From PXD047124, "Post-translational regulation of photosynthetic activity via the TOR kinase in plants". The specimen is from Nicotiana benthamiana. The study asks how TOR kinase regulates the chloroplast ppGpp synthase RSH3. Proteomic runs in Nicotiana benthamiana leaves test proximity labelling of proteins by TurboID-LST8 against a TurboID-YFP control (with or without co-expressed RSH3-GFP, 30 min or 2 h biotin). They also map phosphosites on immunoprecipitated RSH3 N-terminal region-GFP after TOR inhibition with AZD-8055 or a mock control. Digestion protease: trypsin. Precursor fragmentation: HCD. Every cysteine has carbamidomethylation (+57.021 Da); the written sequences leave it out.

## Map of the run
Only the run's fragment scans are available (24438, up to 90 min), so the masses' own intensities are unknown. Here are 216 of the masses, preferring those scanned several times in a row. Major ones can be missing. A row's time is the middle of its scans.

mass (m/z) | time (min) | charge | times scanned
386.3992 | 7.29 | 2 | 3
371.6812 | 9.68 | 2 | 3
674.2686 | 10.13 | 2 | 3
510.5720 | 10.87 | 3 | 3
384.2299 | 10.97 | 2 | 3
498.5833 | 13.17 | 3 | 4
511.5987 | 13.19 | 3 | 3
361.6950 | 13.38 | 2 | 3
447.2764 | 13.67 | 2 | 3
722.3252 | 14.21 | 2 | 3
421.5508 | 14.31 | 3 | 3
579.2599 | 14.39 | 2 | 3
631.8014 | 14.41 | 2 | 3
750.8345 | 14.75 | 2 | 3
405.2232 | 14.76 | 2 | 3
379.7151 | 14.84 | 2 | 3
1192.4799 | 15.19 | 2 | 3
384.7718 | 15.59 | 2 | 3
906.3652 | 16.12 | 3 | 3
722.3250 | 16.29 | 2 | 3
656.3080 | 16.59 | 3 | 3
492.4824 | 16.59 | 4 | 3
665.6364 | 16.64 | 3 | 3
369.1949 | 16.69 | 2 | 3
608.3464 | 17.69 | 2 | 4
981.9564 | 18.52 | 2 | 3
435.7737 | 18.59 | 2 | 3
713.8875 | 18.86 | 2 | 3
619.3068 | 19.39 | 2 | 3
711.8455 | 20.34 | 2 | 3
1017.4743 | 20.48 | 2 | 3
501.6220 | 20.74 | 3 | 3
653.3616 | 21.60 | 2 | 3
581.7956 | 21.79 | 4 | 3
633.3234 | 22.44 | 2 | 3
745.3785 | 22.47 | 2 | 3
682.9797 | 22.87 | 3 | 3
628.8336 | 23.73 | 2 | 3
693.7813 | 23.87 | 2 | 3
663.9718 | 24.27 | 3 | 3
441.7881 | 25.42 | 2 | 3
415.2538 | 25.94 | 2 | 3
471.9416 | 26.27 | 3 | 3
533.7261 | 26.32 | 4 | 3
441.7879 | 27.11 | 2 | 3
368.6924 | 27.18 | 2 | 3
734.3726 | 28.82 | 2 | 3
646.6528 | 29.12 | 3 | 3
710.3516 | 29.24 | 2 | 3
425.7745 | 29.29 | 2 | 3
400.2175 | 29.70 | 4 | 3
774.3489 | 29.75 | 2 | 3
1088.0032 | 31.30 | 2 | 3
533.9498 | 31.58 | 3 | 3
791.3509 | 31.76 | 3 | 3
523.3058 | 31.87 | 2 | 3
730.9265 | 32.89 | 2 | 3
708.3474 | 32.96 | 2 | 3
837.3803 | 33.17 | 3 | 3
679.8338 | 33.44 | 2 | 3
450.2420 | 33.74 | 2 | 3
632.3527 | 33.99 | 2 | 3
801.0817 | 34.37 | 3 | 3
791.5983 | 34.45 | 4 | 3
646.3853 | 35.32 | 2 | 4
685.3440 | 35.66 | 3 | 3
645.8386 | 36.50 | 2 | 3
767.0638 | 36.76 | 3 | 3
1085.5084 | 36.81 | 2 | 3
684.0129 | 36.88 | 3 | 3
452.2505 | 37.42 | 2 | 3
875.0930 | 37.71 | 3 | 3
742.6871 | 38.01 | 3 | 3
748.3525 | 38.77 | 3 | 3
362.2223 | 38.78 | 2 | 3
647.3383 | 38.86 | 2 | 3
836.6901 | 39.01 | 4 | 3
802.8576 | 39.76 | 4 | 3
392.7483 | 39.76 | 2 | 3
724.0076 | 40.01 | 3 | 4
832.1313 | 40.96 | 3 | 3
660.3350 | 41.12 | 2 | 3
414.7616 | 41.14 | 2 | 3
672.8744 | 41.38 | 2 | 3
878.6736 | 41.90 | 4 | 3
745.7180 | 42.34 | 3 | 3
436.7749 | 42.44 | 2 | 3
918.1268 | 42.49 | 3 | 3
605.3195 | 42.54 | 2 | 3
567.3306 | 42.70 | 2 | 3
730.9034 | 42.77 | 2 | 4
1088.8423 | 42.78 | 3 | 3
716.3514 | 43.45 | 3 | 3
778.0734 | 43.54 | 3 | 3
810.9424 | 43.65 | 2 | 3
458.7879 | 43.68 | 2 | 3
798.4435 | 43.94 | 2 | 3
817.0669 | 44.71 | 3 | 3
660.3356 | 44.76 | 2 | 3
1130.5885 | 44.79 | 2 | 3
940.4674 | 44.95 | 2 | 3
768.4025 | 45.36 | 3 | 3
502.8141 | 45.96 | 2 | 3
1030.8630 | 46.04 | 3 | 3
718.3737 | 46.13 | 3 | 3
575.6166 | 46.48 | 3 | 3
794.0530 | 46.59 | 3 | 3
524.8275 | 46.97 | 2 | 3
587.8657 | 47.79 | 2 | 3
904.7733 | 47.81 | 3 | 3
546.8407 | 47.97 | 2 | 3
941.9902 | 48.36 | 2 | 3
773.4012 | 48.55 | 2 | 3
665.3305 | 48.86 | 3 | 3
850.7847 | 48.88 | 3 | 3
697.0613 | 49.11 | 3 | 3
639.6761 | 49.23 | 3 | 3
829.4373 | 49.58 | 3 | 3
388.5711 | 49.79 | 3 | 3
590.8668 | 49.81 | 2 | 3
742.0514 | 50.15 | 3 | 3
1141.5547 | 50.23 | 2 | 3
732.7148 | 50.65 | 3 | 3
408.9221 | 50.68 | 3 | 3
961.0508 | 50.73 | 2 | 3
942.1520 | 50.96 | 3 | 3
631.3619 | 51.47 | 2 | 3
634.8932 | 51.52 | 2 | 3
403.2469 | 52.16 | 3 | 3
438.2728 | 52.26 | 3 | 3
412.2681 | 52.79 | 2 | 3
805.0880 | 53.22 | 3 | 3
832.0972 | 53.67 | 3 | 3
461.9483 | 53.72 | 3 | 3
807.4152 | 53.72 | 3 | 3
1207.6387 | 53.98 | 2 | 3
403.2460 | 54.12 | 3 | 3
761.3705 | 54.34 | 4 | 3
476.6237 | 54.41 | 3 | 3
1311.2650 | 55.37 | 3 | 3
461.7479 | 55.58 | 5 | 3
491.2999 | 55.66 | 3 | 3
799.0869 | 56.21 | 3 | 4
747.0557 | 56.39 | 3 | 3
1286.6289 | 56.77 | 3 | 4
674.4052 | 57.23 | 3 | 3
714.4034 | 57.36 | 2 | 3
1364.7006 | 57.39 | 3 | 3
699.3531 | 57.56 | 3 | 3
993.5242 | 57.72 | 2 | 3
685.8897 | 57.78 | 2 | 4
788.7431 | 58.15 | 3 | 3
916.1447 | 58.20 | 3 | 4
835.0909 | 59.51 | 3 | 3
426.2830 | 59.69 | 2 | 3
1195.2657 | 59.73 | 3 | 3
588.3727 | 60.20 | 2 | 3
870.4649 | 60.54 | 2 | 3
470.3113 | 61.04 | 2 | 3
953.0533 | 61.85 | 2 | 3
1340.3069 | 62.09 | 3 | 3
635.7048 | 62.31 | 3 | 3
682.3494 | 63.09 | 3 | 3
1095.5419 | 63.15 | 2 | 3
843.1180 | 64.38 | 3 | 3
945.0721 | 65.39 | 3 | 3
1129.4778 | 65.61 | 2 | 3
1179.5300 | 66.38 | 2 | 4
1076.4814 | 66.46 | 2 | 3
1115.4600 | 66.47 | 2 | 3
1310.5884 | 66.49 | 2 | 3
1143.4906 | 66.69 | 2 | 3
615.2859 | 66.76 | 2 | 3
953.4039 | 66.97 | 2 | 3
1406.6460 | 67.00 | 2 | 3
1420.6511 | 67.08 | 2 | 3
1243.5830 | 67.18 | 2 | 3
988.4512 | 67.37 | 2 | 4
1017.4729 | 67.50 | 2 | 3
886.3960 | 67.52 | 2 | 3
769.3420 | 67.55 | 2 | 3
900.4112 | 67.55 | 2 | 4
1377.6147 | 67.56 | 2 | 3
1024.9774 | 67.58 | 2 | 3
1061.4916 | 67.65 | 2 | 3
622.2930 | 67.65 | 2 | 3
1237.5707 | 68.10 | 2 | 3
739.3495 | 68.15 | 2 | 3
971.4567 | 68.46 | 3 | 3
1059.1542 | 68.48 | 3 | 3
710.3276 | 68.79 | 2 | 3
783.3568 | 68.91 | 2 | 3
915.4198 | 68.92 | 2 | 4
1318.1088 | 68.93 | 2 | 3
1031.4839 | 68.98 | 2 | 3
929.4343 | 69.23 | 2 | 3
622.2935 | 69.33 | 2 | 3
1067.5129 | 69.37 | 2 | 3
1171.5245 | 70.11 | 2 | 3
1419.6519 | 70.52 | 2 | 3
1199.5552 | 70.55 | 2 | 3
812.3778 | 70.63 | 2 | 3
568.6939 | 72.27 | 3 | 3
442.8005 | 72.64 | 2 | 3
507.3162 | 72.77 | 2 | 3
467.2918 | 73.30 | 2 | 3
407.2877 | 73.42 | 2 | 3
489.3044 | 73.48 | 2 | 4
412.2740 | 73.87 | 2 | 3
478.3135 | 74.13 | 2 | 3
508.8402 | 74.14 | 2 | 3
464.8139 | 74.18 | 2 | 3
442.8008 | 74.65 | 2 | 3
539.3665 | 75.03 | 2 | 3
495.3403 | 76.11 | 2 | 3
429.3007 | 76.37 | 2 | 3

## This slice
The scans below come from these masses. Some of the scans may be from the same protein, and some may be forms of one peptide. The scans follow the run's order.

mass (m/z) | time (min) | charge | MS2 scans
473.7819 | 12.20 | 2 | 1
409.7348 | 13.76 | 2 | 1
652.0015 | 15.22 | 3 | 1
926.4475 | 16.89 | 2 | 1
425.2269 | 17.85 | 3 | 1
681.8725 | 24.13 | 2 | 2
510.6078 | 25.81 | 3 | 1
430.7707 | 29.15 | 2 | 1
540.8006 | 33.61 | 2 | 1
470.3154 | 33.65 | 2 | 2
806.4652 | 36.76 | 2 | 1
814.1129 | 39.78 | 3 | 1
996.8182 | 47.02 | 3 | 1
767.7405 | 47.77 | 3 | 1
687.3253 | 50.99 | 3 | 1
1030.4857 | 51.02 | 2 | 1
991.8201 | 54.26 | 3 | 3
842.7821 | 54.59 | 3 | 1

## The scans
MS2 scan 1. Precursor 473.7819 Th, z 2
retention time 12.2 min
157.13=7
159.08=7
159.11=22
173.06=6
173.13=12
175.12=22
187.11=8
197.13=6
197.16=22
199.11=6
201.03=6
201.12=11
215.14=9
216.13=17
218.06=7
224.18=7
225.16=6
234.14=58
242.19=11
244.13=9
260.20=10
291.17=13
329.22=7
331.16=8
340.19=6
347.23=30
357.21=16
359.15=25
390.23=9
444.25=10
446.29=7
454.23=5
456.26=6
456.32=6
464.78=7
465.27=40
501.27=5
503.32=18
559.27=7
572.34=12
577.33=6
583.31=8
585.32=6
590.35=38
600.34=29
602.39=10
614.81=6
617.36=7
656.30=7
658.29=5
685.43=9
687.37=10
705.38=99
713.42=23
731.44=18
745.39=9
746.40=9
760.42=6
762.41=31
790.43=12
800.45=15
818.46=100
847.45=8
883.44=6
Peak assignments:
y2	234.14
y3	347.23
y4	446.29
y5	503.32
y6	590.35
y7	705.38
y8	818.46
b2	242.19
b3	357.21
b4	444.25
b5	501.27
b6	600.34
b7	713.42
b8	800.45
y2-18	216.13
y4-17^2	215.14
y6-18	572.34
y7-18	687.37
b2-18	224.18
b2-17	225.16
b3-17	340.19
b6-17	583.31
a3	329.22
a7	685.43
parent-18^2	464.78
parent-17^2	465.27
int LS-28	173.13
int LS	201.12
int SGV	244.13
int DSGV	359.15
Peptide call: KLDSGVLSK - confident
From: Reticulon-like protein (LOC104232361, A0A1U7XBM3, Nicotiana sylvestris)

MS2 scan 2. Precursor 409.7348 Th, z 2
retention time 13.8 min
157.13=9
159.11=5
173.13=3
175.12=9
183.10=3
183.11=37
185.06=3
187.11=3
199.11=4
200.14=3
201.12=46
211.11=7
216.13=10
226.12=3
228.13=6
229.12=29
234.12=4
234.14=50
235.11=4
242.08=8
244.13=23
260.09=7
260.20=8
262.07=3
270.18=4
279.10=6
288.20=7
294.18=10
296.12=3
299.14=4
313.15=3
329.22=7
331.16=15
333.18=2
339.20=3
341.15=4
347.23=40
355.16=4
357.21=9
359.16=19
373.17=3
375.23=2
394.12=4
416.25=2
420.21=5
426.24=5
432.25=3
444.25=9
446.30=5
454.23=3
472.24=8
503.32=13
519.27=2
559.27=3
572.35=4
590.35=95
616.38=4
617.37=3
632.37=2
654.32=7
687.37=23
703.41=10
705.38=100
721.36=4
Compared with scan 1, this peptide measures about 128.09 Da lighter. Recurring here: that scan's y2, y3, y4, y5, y6 and y7. Moved by the same mass: that scan's b3 to 229.12 (b2 here), b5 to 373.17 (b4 here), b6 to 472.24 (b5 here).
Peak assignments:
y2	234.14
y3	347.23
y4	446.30
y5	503.32
y6	590.35
y7	705.38
b2	229.12
b4	373.17
b5	472.24
y2-18	216.13
y3-18	329.22
y6-18	572.35
y7-18	687.37
b2-18	211.11
b4-18	355.16
b5-18	454.23
a2	201.12
a5	444.25
int SGV-18	226.12
int DSG-18	242.08
int SGV	244.13
int DSG	260.09
int GVL	270.18
int SGVL	357.21
int DSGV	359.16
Peptide call: LDSGVLSK - confident
From: Reticulon-like protein (LOC104232361, A0A1U7XBM3, Nicotiana sylvestris)

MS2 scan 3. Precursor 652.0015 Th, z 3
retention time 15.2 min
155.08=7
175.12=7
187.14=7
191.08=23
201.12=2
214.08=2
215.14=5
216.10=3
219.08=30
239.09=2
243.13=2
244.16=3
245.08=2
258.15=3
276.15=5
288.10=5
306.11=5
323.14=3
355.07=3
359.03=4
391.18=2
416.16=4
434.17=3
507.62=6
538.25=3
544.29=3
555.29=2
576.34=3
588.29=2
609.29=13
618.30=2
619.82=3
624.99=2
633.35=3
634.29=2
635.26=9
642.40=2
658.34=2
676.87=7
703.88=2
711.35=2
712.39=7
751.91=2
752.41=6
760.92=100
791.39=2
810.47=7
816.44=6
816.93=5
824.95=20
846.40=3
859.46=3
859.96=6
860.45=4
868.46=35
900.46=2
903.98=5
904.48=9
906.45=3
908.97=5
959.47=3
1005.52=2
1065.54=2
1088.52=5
Peak assignments:
y1	175.12
y7	810.47
y10^2	576.34
y11^2	633.35
y12^2	676.87
y13^2	712.39
y14^2	760.92
y15^2	824.95
y16^2	868.46
y17^2	903.98
b2	219.08
b3	306.11
b4	434.17
y13-17^2	703.88
y14-18^2	751.91
y16-18^2	859.46
b2-64	155.08
b3-18	288.10
b4-18	416.16
a2	191.08
int TV	201.12
int SQ	216.10
y16-18^2+i	859.96
y17^2+i	904.48
Peptide call: M(+15.99)ASQPASNNARPPTVQIR - confident
From: GTP-binding protein YPTM2 (LOC107801023, A0A1S4ASQ4, Nicotiana tabacum)

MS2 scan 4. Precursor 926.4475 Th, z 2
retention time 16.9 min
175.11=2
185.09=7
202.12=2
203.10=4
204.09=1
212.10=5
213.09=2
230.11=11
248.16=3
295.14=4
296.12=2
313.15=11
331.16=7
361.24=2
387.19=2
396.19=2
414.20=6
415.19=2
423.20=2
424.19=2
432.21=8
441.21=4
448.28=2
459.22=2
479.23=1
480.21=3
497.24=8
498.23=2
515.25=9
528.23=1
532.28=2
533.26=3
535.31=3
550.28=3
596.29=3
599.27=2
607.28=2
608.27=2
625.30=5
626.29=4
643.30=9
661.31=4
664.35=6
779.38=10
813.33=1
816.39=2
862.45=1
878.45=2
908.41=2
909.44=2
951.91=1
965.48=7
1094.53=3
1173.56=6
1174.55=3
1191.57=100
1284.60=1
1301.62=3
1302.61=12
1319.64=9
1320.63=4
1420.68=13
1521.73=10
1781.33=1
Peak assignments:
y2	248.16
y3	361.24
y4	448.28
y5	535.31
y6	664.35
y7	779.38
y8	878.45
y9	965.48
y10	1094.53
y11	1191.57
y11^2	596.29
y12	1319.64
y13	1420.68
y14	1521.73
b2	203.10
b3	331.16
b4	432.21
b5	533.26
b6	661.31
y11-18	1173.56
y11-17	1174.55
y12-18	1301.62
y12-17	1302.61
y15-18^2	816.39
b2-18	185.09
b3-18	313.15
b4-18	414.20
b4-17	415.19
b5-18	515.25
b6-18	643.30
a2	175.11
int TQ-28	202.12
int TQ-18	212.10
int TQ	230.11
int QTTQ	459.22
Peptide call: TTQTTQPESVDESSLTK - confident
From: Lysophospholipid acyltransferase LPEAT1 isoform X1 (LOC107807019, A0A1S4BD45, Nicotiana tabacum)

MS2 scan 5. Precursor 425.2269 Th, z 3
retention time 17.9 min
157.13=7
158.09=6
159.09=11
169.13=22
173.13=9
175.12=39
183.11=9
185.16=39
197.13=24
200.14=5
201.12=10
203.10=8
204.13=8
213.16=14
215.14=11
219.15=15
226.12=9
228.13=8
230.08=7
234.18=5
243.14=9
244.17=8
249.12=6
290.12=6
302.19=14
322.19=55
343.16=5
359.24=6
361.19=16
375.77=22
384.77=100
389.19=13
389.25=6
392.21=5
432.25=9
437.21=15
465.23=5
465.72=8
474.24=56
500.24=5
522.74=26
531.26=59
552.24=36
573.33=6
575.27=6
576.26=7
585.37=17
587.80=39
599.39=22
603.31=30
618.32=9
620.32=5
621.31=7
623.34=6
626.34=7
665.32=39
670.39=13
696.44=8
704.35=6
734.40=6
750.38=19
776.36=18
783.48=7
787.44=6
Peak assignments:
y1	175.12
y5^2	361.19
y7^2	474.24
y8^2	531.26
y9^2	587.80
b2	213.16
y1-17	158.09
y5-17	704.35
y7-18^2	465.23
y7-17^2	465.72
y8-17^2	522.74
a2	185.16
Peptide call: VLNPENEFRR - confident
From: a variant or close relative of Clathrin heavy chain (LOC107815448, A0A1S4C6G3, Nicotiana tabacum)

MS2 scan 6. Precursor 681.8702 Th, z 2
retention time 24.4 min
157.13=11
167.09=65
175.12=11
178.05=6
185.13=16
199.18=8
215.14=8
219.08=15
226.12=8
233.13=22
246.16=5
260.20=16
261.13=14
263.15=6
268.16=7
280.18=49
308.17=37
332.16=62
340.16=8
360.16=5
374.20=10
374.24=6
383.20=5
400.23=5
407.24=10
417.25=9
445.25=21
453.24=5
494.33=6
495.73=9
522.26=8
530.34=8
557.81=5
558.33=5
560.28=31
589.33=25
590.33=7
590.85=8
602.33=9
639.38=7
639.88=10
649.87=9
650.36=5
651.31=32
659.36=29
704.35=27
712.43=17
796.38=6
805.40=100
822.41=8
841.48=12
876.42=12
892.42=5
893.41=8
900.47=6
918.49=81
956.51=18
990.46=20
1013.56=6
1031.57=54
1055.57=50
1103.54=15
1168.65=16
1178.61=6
Peak assignments:
y2	260.20
y3	374.24
y5	589.33
y6	704.35
y7	805.40
y8	918.49
y9	1031.57
y10	1178.61
b2	185.13
b3	332.16
b4	445.25
b5	558.33
b10	1103.54
y8-18	900.47
y9-18	1013.56
b3-64	268.16
b5-64	494.33
a2	157.13
a4	417.25
a5	530.34
parent-64^2	649.87
int LT	215.14
int AM(+15.99)	219.08
int M(+15.99)L-28	233.13
int M(+15.99)L	261.13
Peptide call: LAM(+15.99)LLTDSQNIK - confident
From: Lysine--tRNA ligase (LOC104224877, A0A1U7WKX1, Nicotiana sylvestris)

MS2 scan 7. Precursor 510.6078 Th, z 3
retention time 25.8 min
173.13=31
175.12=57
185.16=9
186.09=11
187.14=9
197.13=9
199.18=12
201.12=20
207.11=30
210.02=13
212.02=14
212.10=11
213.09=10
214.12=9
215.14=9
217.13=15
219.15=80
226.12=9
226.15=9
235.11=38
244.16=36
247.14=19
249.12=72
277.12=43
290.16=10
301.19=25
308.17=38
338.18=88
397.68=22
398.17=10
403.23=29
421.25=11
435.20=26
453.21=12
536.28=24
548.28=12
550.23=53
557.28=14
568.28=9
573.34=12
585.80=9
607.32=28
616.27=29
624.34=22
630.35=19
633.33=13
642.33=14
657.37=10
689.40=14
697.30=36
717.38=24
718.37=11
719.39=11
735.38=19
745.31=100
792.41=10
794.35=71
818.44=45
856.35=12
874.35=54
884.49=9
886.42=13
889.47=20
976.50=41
Peak assignments:
y1	175.12
y3	403.23
y5	573.34
y6	630.35
y7	717.38
y8	818.44
y9	889.47
y10	976.50
y11^2	557.28
y12^2	585.80
y13^2	642.33
b2	247.14
y11-18^2	548.28
y13-18^2	633.33
a2	219.15
int IGH	308.17
Peptide call: FVIGHSATSGGILDR - confident
From: Hexosyltransferase (LOC107779445, A0A1S3YTM0, Nicotiana tabacum)

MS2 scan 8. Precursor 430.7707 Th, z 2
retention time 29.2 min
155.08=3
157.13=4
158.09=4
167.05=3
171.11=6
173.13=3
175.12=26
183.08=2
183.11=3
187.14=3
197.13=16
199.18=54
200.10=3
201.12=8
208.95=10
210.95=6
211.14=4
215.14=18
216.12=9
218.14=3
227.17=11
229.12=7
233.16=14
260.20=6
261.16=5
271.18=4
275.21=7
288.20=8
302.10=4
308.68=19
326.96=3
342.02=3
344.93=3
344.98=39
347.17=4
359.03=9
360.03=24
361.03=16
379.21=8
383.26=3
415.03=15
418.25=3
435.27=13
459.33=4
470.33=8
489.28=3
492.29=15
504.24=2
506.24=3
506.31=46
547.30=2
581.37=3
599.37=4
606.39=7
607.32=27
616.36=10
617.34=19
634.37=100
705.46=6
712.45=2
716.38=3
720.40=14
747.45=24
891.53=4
Peak assignments:
y1	175.12
y2	288.20
y3	435.27
y4	506.31
y5	634.37
y6	747.45
b2	227.17
y1-17	158.09
y2-17	271.18
y3-17	418.25
y4-17	489.28
y5-17	617.34
a2	199.18
int QA	200.10
int FL-28	233.16
int FL	261.16
int QAF	347.17
Peptide call: LLQAFLR - confident
From: Exportin-2 (LOC107778826, A0A1S3YR11, Nicotiana tabacum)

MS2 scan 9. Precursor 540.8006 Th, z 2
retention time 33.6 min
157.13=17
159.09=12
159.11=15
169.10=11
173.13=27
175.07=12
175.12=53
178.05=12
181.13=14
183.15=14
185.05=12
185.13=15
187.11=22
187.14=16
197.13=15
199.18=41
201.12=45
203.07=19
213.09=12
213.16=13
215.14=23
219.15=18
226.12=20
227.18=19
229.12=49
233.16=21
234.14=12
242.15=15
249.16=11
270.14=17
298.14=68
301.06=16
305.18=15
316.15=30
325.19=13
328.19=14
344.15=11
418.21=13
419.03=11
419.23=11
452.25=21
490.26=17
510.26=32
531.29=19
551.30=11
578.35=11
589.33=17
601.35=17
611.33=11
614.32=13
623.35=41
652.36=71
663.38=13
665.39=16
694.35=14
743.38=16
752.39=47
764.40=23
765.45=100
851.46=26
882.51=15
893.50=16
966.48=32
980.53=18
Peak assignments:
y2	234.14
y3	305.18
y4	452.25
y5^2	270.14
y6	652.36
y7	765.45
b2	203.07
b3	316.15
b2-18	185.05
b3-18	298.14
a2	175.07
int ISFA	419.23
Peptide call: DSILISFASK - confident
From: Clathrin heavy chain (LOC107815448, A0A1S4C6G3, Nicotiana tabacum)

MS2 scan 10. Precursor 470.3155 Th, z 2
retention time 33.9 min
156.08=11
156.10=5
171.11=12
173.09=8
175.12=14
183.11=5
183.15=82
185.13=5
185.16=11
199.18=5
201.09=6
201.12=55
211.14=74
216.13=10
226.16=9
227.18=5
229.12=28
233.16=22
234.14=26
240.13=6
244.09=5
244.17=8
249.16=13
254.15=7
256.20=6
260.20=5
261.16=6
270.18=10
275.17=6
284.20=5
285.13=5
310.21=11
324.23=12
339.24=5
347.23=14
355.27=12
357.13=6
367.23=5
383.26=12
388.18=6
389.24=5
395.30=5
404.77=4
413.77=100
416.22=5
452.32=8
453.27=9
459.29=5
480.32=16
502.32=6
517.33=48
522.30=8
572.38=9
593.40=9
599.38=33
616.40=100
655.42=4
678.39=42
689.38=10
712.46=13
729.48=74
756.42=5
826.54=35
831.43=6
Peak assignments:
y2	234.14
y3	347.23
y5	517.33
y6	616.40
y7	729.48
y8	826.54
y8^2	413.77
b2	211.14
b3	324.23
b5	480.32
b6	593.40
y2-18	216.13
y6-17	599.38
y7-17	712.46
a2	183.15
a5	452.32
int GL	171.11
int IS-18	183.11
int LI-28	199.18
int IS	201.12
int LI	227.18
int LVG	270.18
int GLI	284.20
int PLV	310.21
int LVGL	383.26
Peptide call: LPLVGLISK - confident
From: Lysophospholipid acyltransferase LPEAT1 isoform X1 (LOC107807019, A0A1S4BD45, Nicotiana tabacum)

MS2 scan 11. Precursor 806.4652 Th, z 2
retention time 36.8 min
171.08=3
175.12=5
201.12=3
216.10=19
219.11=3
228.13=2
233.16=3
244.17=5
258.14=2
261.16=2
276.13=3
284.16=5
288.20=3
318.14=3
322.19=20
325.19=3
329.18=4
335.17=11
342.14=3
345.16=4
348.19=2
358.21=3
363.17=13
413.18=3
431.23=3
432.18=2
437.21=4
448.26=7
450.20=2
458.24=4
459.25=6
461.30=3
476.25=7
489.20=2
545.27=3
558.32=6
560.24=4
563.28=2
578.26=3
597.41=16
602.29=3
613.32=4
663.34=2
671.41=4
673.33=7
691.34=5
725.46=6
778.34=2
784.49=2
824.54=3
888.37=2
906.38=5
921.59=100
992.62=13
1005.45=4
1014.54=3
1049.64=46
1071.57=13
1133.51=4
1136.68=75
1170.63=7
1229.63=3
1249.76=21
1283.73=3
Peak assignments:
y1	175.12
y2	288.20
y5	597.41
y6	725.46
y7	824.54
y8	921.59
y8^2	461.30
y9	992.62
y10	1049.64
y11	1136.68
y12	1249.76
b3	216.10
b4	363.17
b5	476.25
b6	563.28
b8	691.34
b4-18	345.16
b5-18	458.24
b6-18	545.27
b7-18	602.29
b8-18	673.33
a4	335.17
a5	448.26
a8	663.34
int LS	201.12
int AF	219.11
int VQ	228.13
int FL-28	233.16
int LSG	258.14
int FL	261.16
int GAF	276.13
int PVQ	325.19
int LSGA	329.18
int FLS	348.19
Peptide call: SGAFLSGAPVQPVILR - confident
From: Lysophospholipid acyltransferase LPEAT1 isoform X1 (LOC107807019, A0A1S4BD45, Nicotiana tabacum)

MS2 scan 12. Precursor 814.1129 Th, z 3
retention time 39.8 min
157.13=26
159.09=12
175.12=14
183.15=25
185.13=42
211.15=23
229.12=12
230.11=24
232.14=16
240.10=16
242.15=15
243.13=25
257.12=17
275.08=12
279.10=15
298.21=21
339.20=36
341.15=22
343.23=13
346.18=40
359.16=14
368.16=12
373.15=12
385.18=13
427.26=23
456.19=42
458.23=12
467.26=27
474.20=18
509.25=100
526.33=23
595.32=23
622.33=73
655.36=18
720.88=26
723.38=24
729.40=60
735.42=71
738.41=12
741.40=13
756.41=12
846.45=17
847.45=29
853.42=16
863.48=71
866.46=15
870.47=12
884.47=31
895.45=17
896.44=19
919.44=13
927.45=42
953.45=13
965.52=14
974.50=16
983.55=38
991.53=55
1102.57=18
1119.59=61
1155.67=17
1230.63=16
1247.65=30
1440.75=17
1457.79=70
Peak assignments:
y1	175.12
y2	232.14
y3	346.18
y4	509.25
y5	622.33
y6	735.42
y7	863.48
y8	991.53
y9	1119.59
y10	1247.65
y12	1457.79
y12^2	729.40
b2	185.13
b3	298.21
b4	427.26
b5	526.33
b6	655.36
b7	756.41
b8	884.47
b9	983.55
y7-17	846.45
y8-17	974.50
y9-17	1102.57
y10-17	1230.63
y12-17	1440.75
y12-17^2	720.88
b7-18	738.41
b8-18	866.46
b9-18	965.52
a2	157.13
int PL-28	183.15
int PL	211.15
int EV	229.12
int TQ	230.11
int LQ	242.15
int LE	243.13
int QQ	257.12
int PLQ	339.20
int ETQ-18	341.15
int ETQ	359.16
int VETQ	458.23
int PLQQ	467.26
int PLQQQ	595.32
Peptide call: ALLEVETQVPLQQQQLLYNGR - confident
From: DNA damage-inducible protein 1 isoform X1 (LOC104211236, A0A1U7UR39, Nicotiana sylvestris)

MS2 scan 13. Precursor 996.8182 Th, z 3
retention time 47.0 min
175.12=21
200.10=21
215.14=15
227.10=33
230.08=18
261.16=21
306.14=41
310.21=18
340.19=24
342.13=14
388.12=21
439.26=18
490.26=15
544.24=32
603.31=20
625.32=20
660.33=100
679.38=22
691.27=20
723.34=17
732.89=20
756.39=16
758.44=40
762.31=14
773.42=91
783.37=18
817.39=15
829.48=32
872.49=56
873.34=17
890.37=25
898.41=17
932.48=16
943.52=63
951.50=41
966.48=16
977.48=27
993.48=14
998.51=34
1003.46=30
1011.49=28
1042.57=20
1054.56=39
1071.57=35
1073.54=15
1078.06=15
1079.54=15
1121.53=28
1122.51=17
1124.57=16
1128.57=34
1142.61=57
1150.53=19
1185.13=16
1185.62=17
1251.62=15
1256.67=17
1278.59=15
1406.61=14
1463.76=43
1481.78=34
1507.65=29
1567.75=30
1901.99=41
Peak assignments:
y2	261.16
y5	603.31
y6	660.33
y7	773.42
y8	872.49
y9	943.52
y10	1071.57
y11	1142.61
y14	1481.78
y18^2	993.48
b2	230.08
b5	544.24
b6	691.27
b7	762.31
b8	890.37
b9	1003.46
b10	1150.53
b11	1278.59
b13	1507.65
y7-17	756.39
y10-17	1054.56
y14-17^2	732.89
b8-17	873.34
int AQ	200.10
int PE	227.10
int PEL	340.19
int DPE	342.13
Peptide call: NDSNLM(+15.99)AQLFQNDPELAQAVLGNDLNK - confident
From: DNA damage-inducible protein 1 isoform X1 (LOC104211236, A0A1U7UR39, Nicotiana sylvestris)

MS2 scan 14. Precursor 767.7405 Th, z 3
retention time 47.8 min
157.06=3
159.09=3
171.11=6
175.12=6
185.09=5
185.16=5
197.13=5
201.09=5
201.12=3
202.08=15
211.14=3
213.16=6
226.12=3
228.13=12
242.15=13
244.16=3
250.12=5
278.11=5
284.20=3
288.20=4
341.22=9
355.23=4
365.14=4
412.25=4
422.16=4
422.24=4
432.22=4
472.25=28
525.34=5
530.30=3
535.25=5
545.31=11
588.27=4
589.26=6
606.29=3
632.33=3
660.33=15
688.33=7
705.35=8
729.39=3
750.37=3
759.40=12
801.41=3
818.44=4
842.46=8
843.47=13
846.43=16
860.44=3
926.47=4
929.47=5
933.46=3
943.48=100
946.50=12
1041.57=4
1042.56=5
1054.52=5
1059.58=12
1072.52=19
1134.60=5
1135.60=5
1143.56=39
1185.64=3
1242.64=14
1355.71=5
Peak assignments:
y1	175.12
y2	288.20
y4	545.31
y5	660.33
y6	759.40
y7	846.43
y8	943.48
y8^2	472.25
y9	1072.52
y10	1143.56
y11	1242.64
y12	1355.71
b2	202.08
b3	365.14
b4	422.16
b5	535.25
b6	606.29
b7	705.35
b8	818.44
b9	946.50
b10	1059.58
y9-18	1054.52
b6-18	588.27
b6-17	589.26
b7-17	688.33
b8-17	801.41
b9-17	929.47
b10-18	1041.57
b10-17	1042.56
int GL	171.11
int PS	185.09
int VL-28	185.16
int AE	201.09
int VL	213.16
int LQ	242.15
int NY-28	250.12
int NY	278.11
int LAV	284.20
int VLQ	341.22
int LQL	355.23
int AVLQ	412.25
Peptide call: SNYGLAVLQLVAEPSVDEQIR - confident
From: Exportin-2 (LOC107778826, A0A1S3YR11, Nicotiana tabacum)

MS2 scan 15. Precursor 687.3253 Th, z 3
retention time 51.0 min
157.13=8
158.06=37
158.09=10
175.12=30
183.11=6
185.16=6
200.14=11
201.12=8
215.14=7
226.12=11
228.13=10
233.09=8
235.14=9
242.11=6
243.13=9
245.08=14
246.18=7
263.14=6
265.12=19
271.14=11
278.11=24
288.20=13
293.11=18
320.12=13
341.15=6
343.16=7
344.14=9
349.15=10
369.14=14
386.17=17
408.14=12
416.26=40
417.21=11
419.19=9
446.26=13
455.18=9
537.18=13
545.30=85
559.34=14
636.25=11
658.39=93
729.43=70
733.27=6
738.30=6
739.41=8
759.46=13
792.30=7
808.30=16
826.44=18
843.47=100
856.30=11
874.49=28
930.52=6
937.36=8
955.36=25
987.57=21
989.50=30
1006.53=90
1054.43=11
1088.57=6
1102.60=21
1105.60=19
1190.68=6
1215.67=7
Peak assignments:
y1	175.12
y2	288.20
y3	416.26
y4	545.30
y5	658.39
y6	729.43
y7	843.47
y8	1006.53
y9	1105.60
b2	293.11
b3	408.14
b4	537.18
b5	636.25
b7	808.30
b8	955.36
b9	1054.43
y1-17	158.09
y7-17	826.44
y8-17	989.50
y9-17	1088.57
b6-18	733.27
b8-18	937.36
a2	265.12
int LE-28	215.14
int VY-28	235.14
int LE	243.13
int ED	245.08
int VY	263.14
int YN	278.11
int DGF	320.12
int DEV	344.14
int YNA	349.15
int VDGF	419.19
Peptide call: YEDEVDGFVYNALEQLR - confident
From: Reticulon-like protein (LOC104232361, A0A1U7XBM3, Nicotiana sylvestris)

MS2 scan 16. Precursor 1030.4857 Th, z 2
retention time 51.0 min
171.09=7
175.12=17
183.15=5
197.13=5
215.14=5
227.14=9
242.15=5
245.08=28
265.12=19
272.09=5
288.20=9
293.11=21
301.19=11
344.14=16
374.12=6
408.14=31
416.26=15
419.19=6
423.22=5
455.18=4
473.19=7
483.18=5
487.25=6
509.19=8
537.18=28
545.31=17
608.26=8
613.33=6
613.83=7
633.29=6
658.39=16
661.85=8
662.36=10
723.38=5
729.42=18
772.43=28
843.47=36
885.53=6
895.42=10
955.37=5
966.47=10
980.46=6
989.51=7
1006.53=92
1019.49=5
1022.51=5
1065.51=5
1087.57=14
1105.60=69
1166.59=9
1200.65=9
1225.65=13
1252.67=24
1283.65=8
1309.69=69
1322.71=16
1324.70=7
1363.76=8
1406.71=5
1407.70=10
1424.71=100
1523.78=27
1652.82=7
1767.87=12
Same neutral mass as scan 15, at another charge and at about the same time. The peaks in common include that scan's y2, y3, y4, y5, y6, y7, y8 and y9.
Peak assignments:
y1	175.12
y2	288.20
y3	416.26
y4	545.31
y5	658.39
y6	729.42
y7	843.47
y8	1006.53
y9	1105.60
y10	1252.67
y11	1309.69
y12	1424.71
y13	1523.78
y14	1652.82
y15	1767.87
b2	293.11
b3	408.14
b4	537.18
b8	955.37
y8-17	989.51
y12-18	1406.71
y12-17	1407.70
a2	265.12
a4	509.19
int QL	242.15
int ED	245.08
int DEV	344.14
int VDGF	419.19
int EDEV	473.19
Peptide call: YEDEVDGFVYNALEQLR - confident
From: Reticulon-like protein (LOC104232361, A0A1U7XBM3, Nicotiana sylvestris)

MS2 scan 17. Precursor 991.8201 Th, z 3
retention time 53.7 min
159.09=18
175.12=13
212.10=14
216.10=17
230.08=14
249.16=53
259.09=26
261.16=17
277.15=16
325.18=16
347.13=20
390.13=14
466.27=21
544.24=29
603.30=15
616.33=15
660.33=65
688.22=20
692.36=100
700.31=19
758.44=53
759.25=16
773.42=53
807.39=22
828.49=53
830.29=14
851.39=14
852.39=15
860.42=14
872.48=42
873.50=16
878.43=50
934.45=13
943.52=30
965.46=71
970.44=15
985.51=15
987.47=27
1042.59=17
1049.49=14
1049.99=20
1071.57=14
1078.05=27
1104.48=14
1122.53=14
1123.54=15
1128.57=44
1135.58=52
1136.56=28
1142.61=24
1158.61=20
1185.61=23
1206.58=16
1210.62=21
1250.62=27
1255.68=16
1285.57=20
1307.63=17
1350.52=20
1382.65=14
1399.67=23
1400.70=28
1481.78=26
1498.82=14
Peak assignments:
y2	261.16
y5	603.30
y6	660.33
y7	773.42
y8	872.48
y9	943.52
y10	1071.57
y11	1142.61
y12	1255.68
y14	1481.78
b2	230.08
b5	544.24
b9	987.47
y22-17^2	1206.58
b9-17	970.44
Peptide call: NDSNLMAQLFQNDPELAQAVLGNDLNK as its M+1 isotope - fairly confident
From: DNA damage-inducible protein 1 isoform X1 (LOC104211236, A0A1U7UR39, Nicotiana sylvestris)

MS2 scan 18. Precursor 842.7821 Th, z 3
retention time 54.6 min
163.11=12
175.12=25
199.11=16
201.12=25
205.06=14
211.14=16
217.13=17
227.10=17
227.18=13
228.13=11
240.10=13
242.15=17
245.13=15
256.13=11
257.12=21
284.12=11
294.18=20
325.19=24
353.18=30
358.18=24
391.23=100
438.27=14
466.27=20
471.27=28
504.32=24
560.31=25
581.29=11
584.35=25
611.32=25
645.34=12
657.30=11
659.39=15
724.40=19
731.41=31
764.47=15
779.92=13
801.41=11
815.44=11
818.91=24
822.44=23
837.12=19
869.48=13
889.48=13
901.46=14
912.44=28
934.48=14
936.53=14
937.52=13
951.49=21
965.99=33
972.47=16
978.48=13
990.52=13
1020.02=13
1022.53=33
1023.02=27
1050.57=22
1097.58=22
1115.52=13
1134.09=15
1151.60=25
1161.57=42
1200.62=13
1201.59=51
Peak assignments:
y2	294.18
y3	391.23
y4	504.32
y6	764.47
y9	1050.57
y10	1151.60
y15^2	818.91
b3	256.13
b8	889.48
b6-18	611.32
b7-18	724.40
b10-18	1097.58
a3	228.13
int PEG	284.12
int PIM(+15.99)	358.18
int PIM(+15.99)L	471.27
int PIM(+15.99)LL	584.35
int PIM(+15.99)LLF	731.41
Peptide call: SAPIM(+15.99)LLFPEGTTTNGDFLLPFK as its M+1 isotope - fairly confident
From: Lysophospholipid acyltransferase LPEAT1 isoform X1 (LOC107807019, A0A1S4BD45, Nicotiana tabacum)

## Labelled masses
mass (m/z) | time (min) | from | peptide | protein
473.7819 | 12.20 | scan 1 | KLDSGVLSK | Reticulon-like protein (A0A1U7XBM3)
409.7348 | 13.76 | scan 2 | LDSGVLSK | Reticulon-like protein (A0A1U7XBM3)
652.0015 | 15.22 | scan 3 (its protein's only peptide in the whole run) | M(+15.99)ASQPASNNARPPTVQIR | GTP-binding protein YPTM2 (A0A1S4ASQ4) (rests on one peptide)
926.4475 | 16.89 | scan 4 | TTQTTQPESVDESSLTK | Lysophospholipid acyltransferase LPEAT1 isoform X1 (A0A1S4BD45)
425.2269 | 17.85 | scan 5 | VLNPENEFRR | a variant or close relative of Clathrin heavy chain (A0A1S4C6G3)
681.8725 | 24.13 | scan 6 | LAM(+15.99)LLTDSQNIK | Lysine--tRNA ligase (A0A1U7WKX1)
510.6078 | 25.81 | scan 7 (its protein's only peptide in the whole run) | FVIGHSATSGGILDR | Hexosyltransferase (A0A1S3YTM0) (rests on one peptide)
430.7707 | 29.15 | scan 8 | LLQAFLR | Exportin-2 (A0A1S3YR11)
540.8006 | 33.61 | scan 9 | DSILISFASK | Clathrin heavy chain (A0A1S4C6G3)
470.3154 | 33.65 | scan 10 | LPLVGLISK | Lysophospholipid acyltransferase LPEAT1 isoform X1 (A0A1S4BD45)
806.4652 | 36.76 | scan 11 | SGAFLSGAPVQPVILR | Lysophospholipid acyltransferase LPEAT1 isoform X1 (A0A1S4BD45)
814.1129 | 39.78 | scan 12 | ALLEVETQVPLQQQQLLYNGR | DNA damage-inducible protein 1 isoform X1 (A0A1U7UR39)
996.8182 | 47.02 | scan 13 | NDSNLM(+15.99)AQLFQNDPELAQAVLGNDLNK | DNA damage-inducible protein 1 isoform X1 (A0A1U7UR39)
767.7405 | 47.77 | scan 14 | SNYGLAVLQLVAEPSVDEQIR | Exportin-2 (A0A1S3YR11)
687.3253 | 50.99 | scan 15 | YEDEVDGFVYNALEQLR | Reticulon-like protein (A0A1U7XBM3)
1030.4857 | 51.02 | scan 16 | YEDEVDGFVYNALEQLR | Reticulon-like protein (A0A1U7XBM3)
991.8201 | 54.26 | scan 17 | NDSNLMAQLFQNDPELAQAVLGNDLNK as its M+1 isotope | DNA damage-inducible protein 1 isoform X1 (A0A1U7UR39)
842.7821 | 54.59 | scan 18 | SAPIM(+15.99)LLFPEGTTTNGDFLLPFK as its M+1 isotope | Lysophospholipid acyltransferase LPEAT1 isoform X1 (A0A1S4BD45)

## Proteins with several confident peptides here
- Scans 1, 2, 15 and 16: 3 peptides of Reticulon-like protein (LOC104232361, A0A1U7XBM3, Nicotiana sylvestris). These scans cover residues 207-223 and 228-236 of its 248 residues.
- Scans 4, 10, 11 and 18: 4 peptides of Lysophospholipid acyltransferase LPEAT1 isoform X1 (LOC107807019, A0A1S4BD45, Nicotiana tabacum). These scans cover residues 12-28, 227-235 and 270-308 of its 405 residues.
- Scans 5 and 9: 2 peptides of Clathrin heavy chain (LOC107815448, A0A1S4C6G3, Nicotiana tabacum) or of its close relatives.
- Scans 8 and 14: 2 peptides of Exportin-2 (LOC107778826, A0A1S3YR11, Nicotiana tabacum). These scans cover residues 40-60 and 717-723 of its 975 residues.
- Scans 12, 13 and 17: 2 peptides of DNA damage-inducible protein 1 isoform X1 (LOC104211236, A0A1U7UR39, Nicotiana sylvestris). These scans cover residues 28-48 and 104-130 of its 409 residues.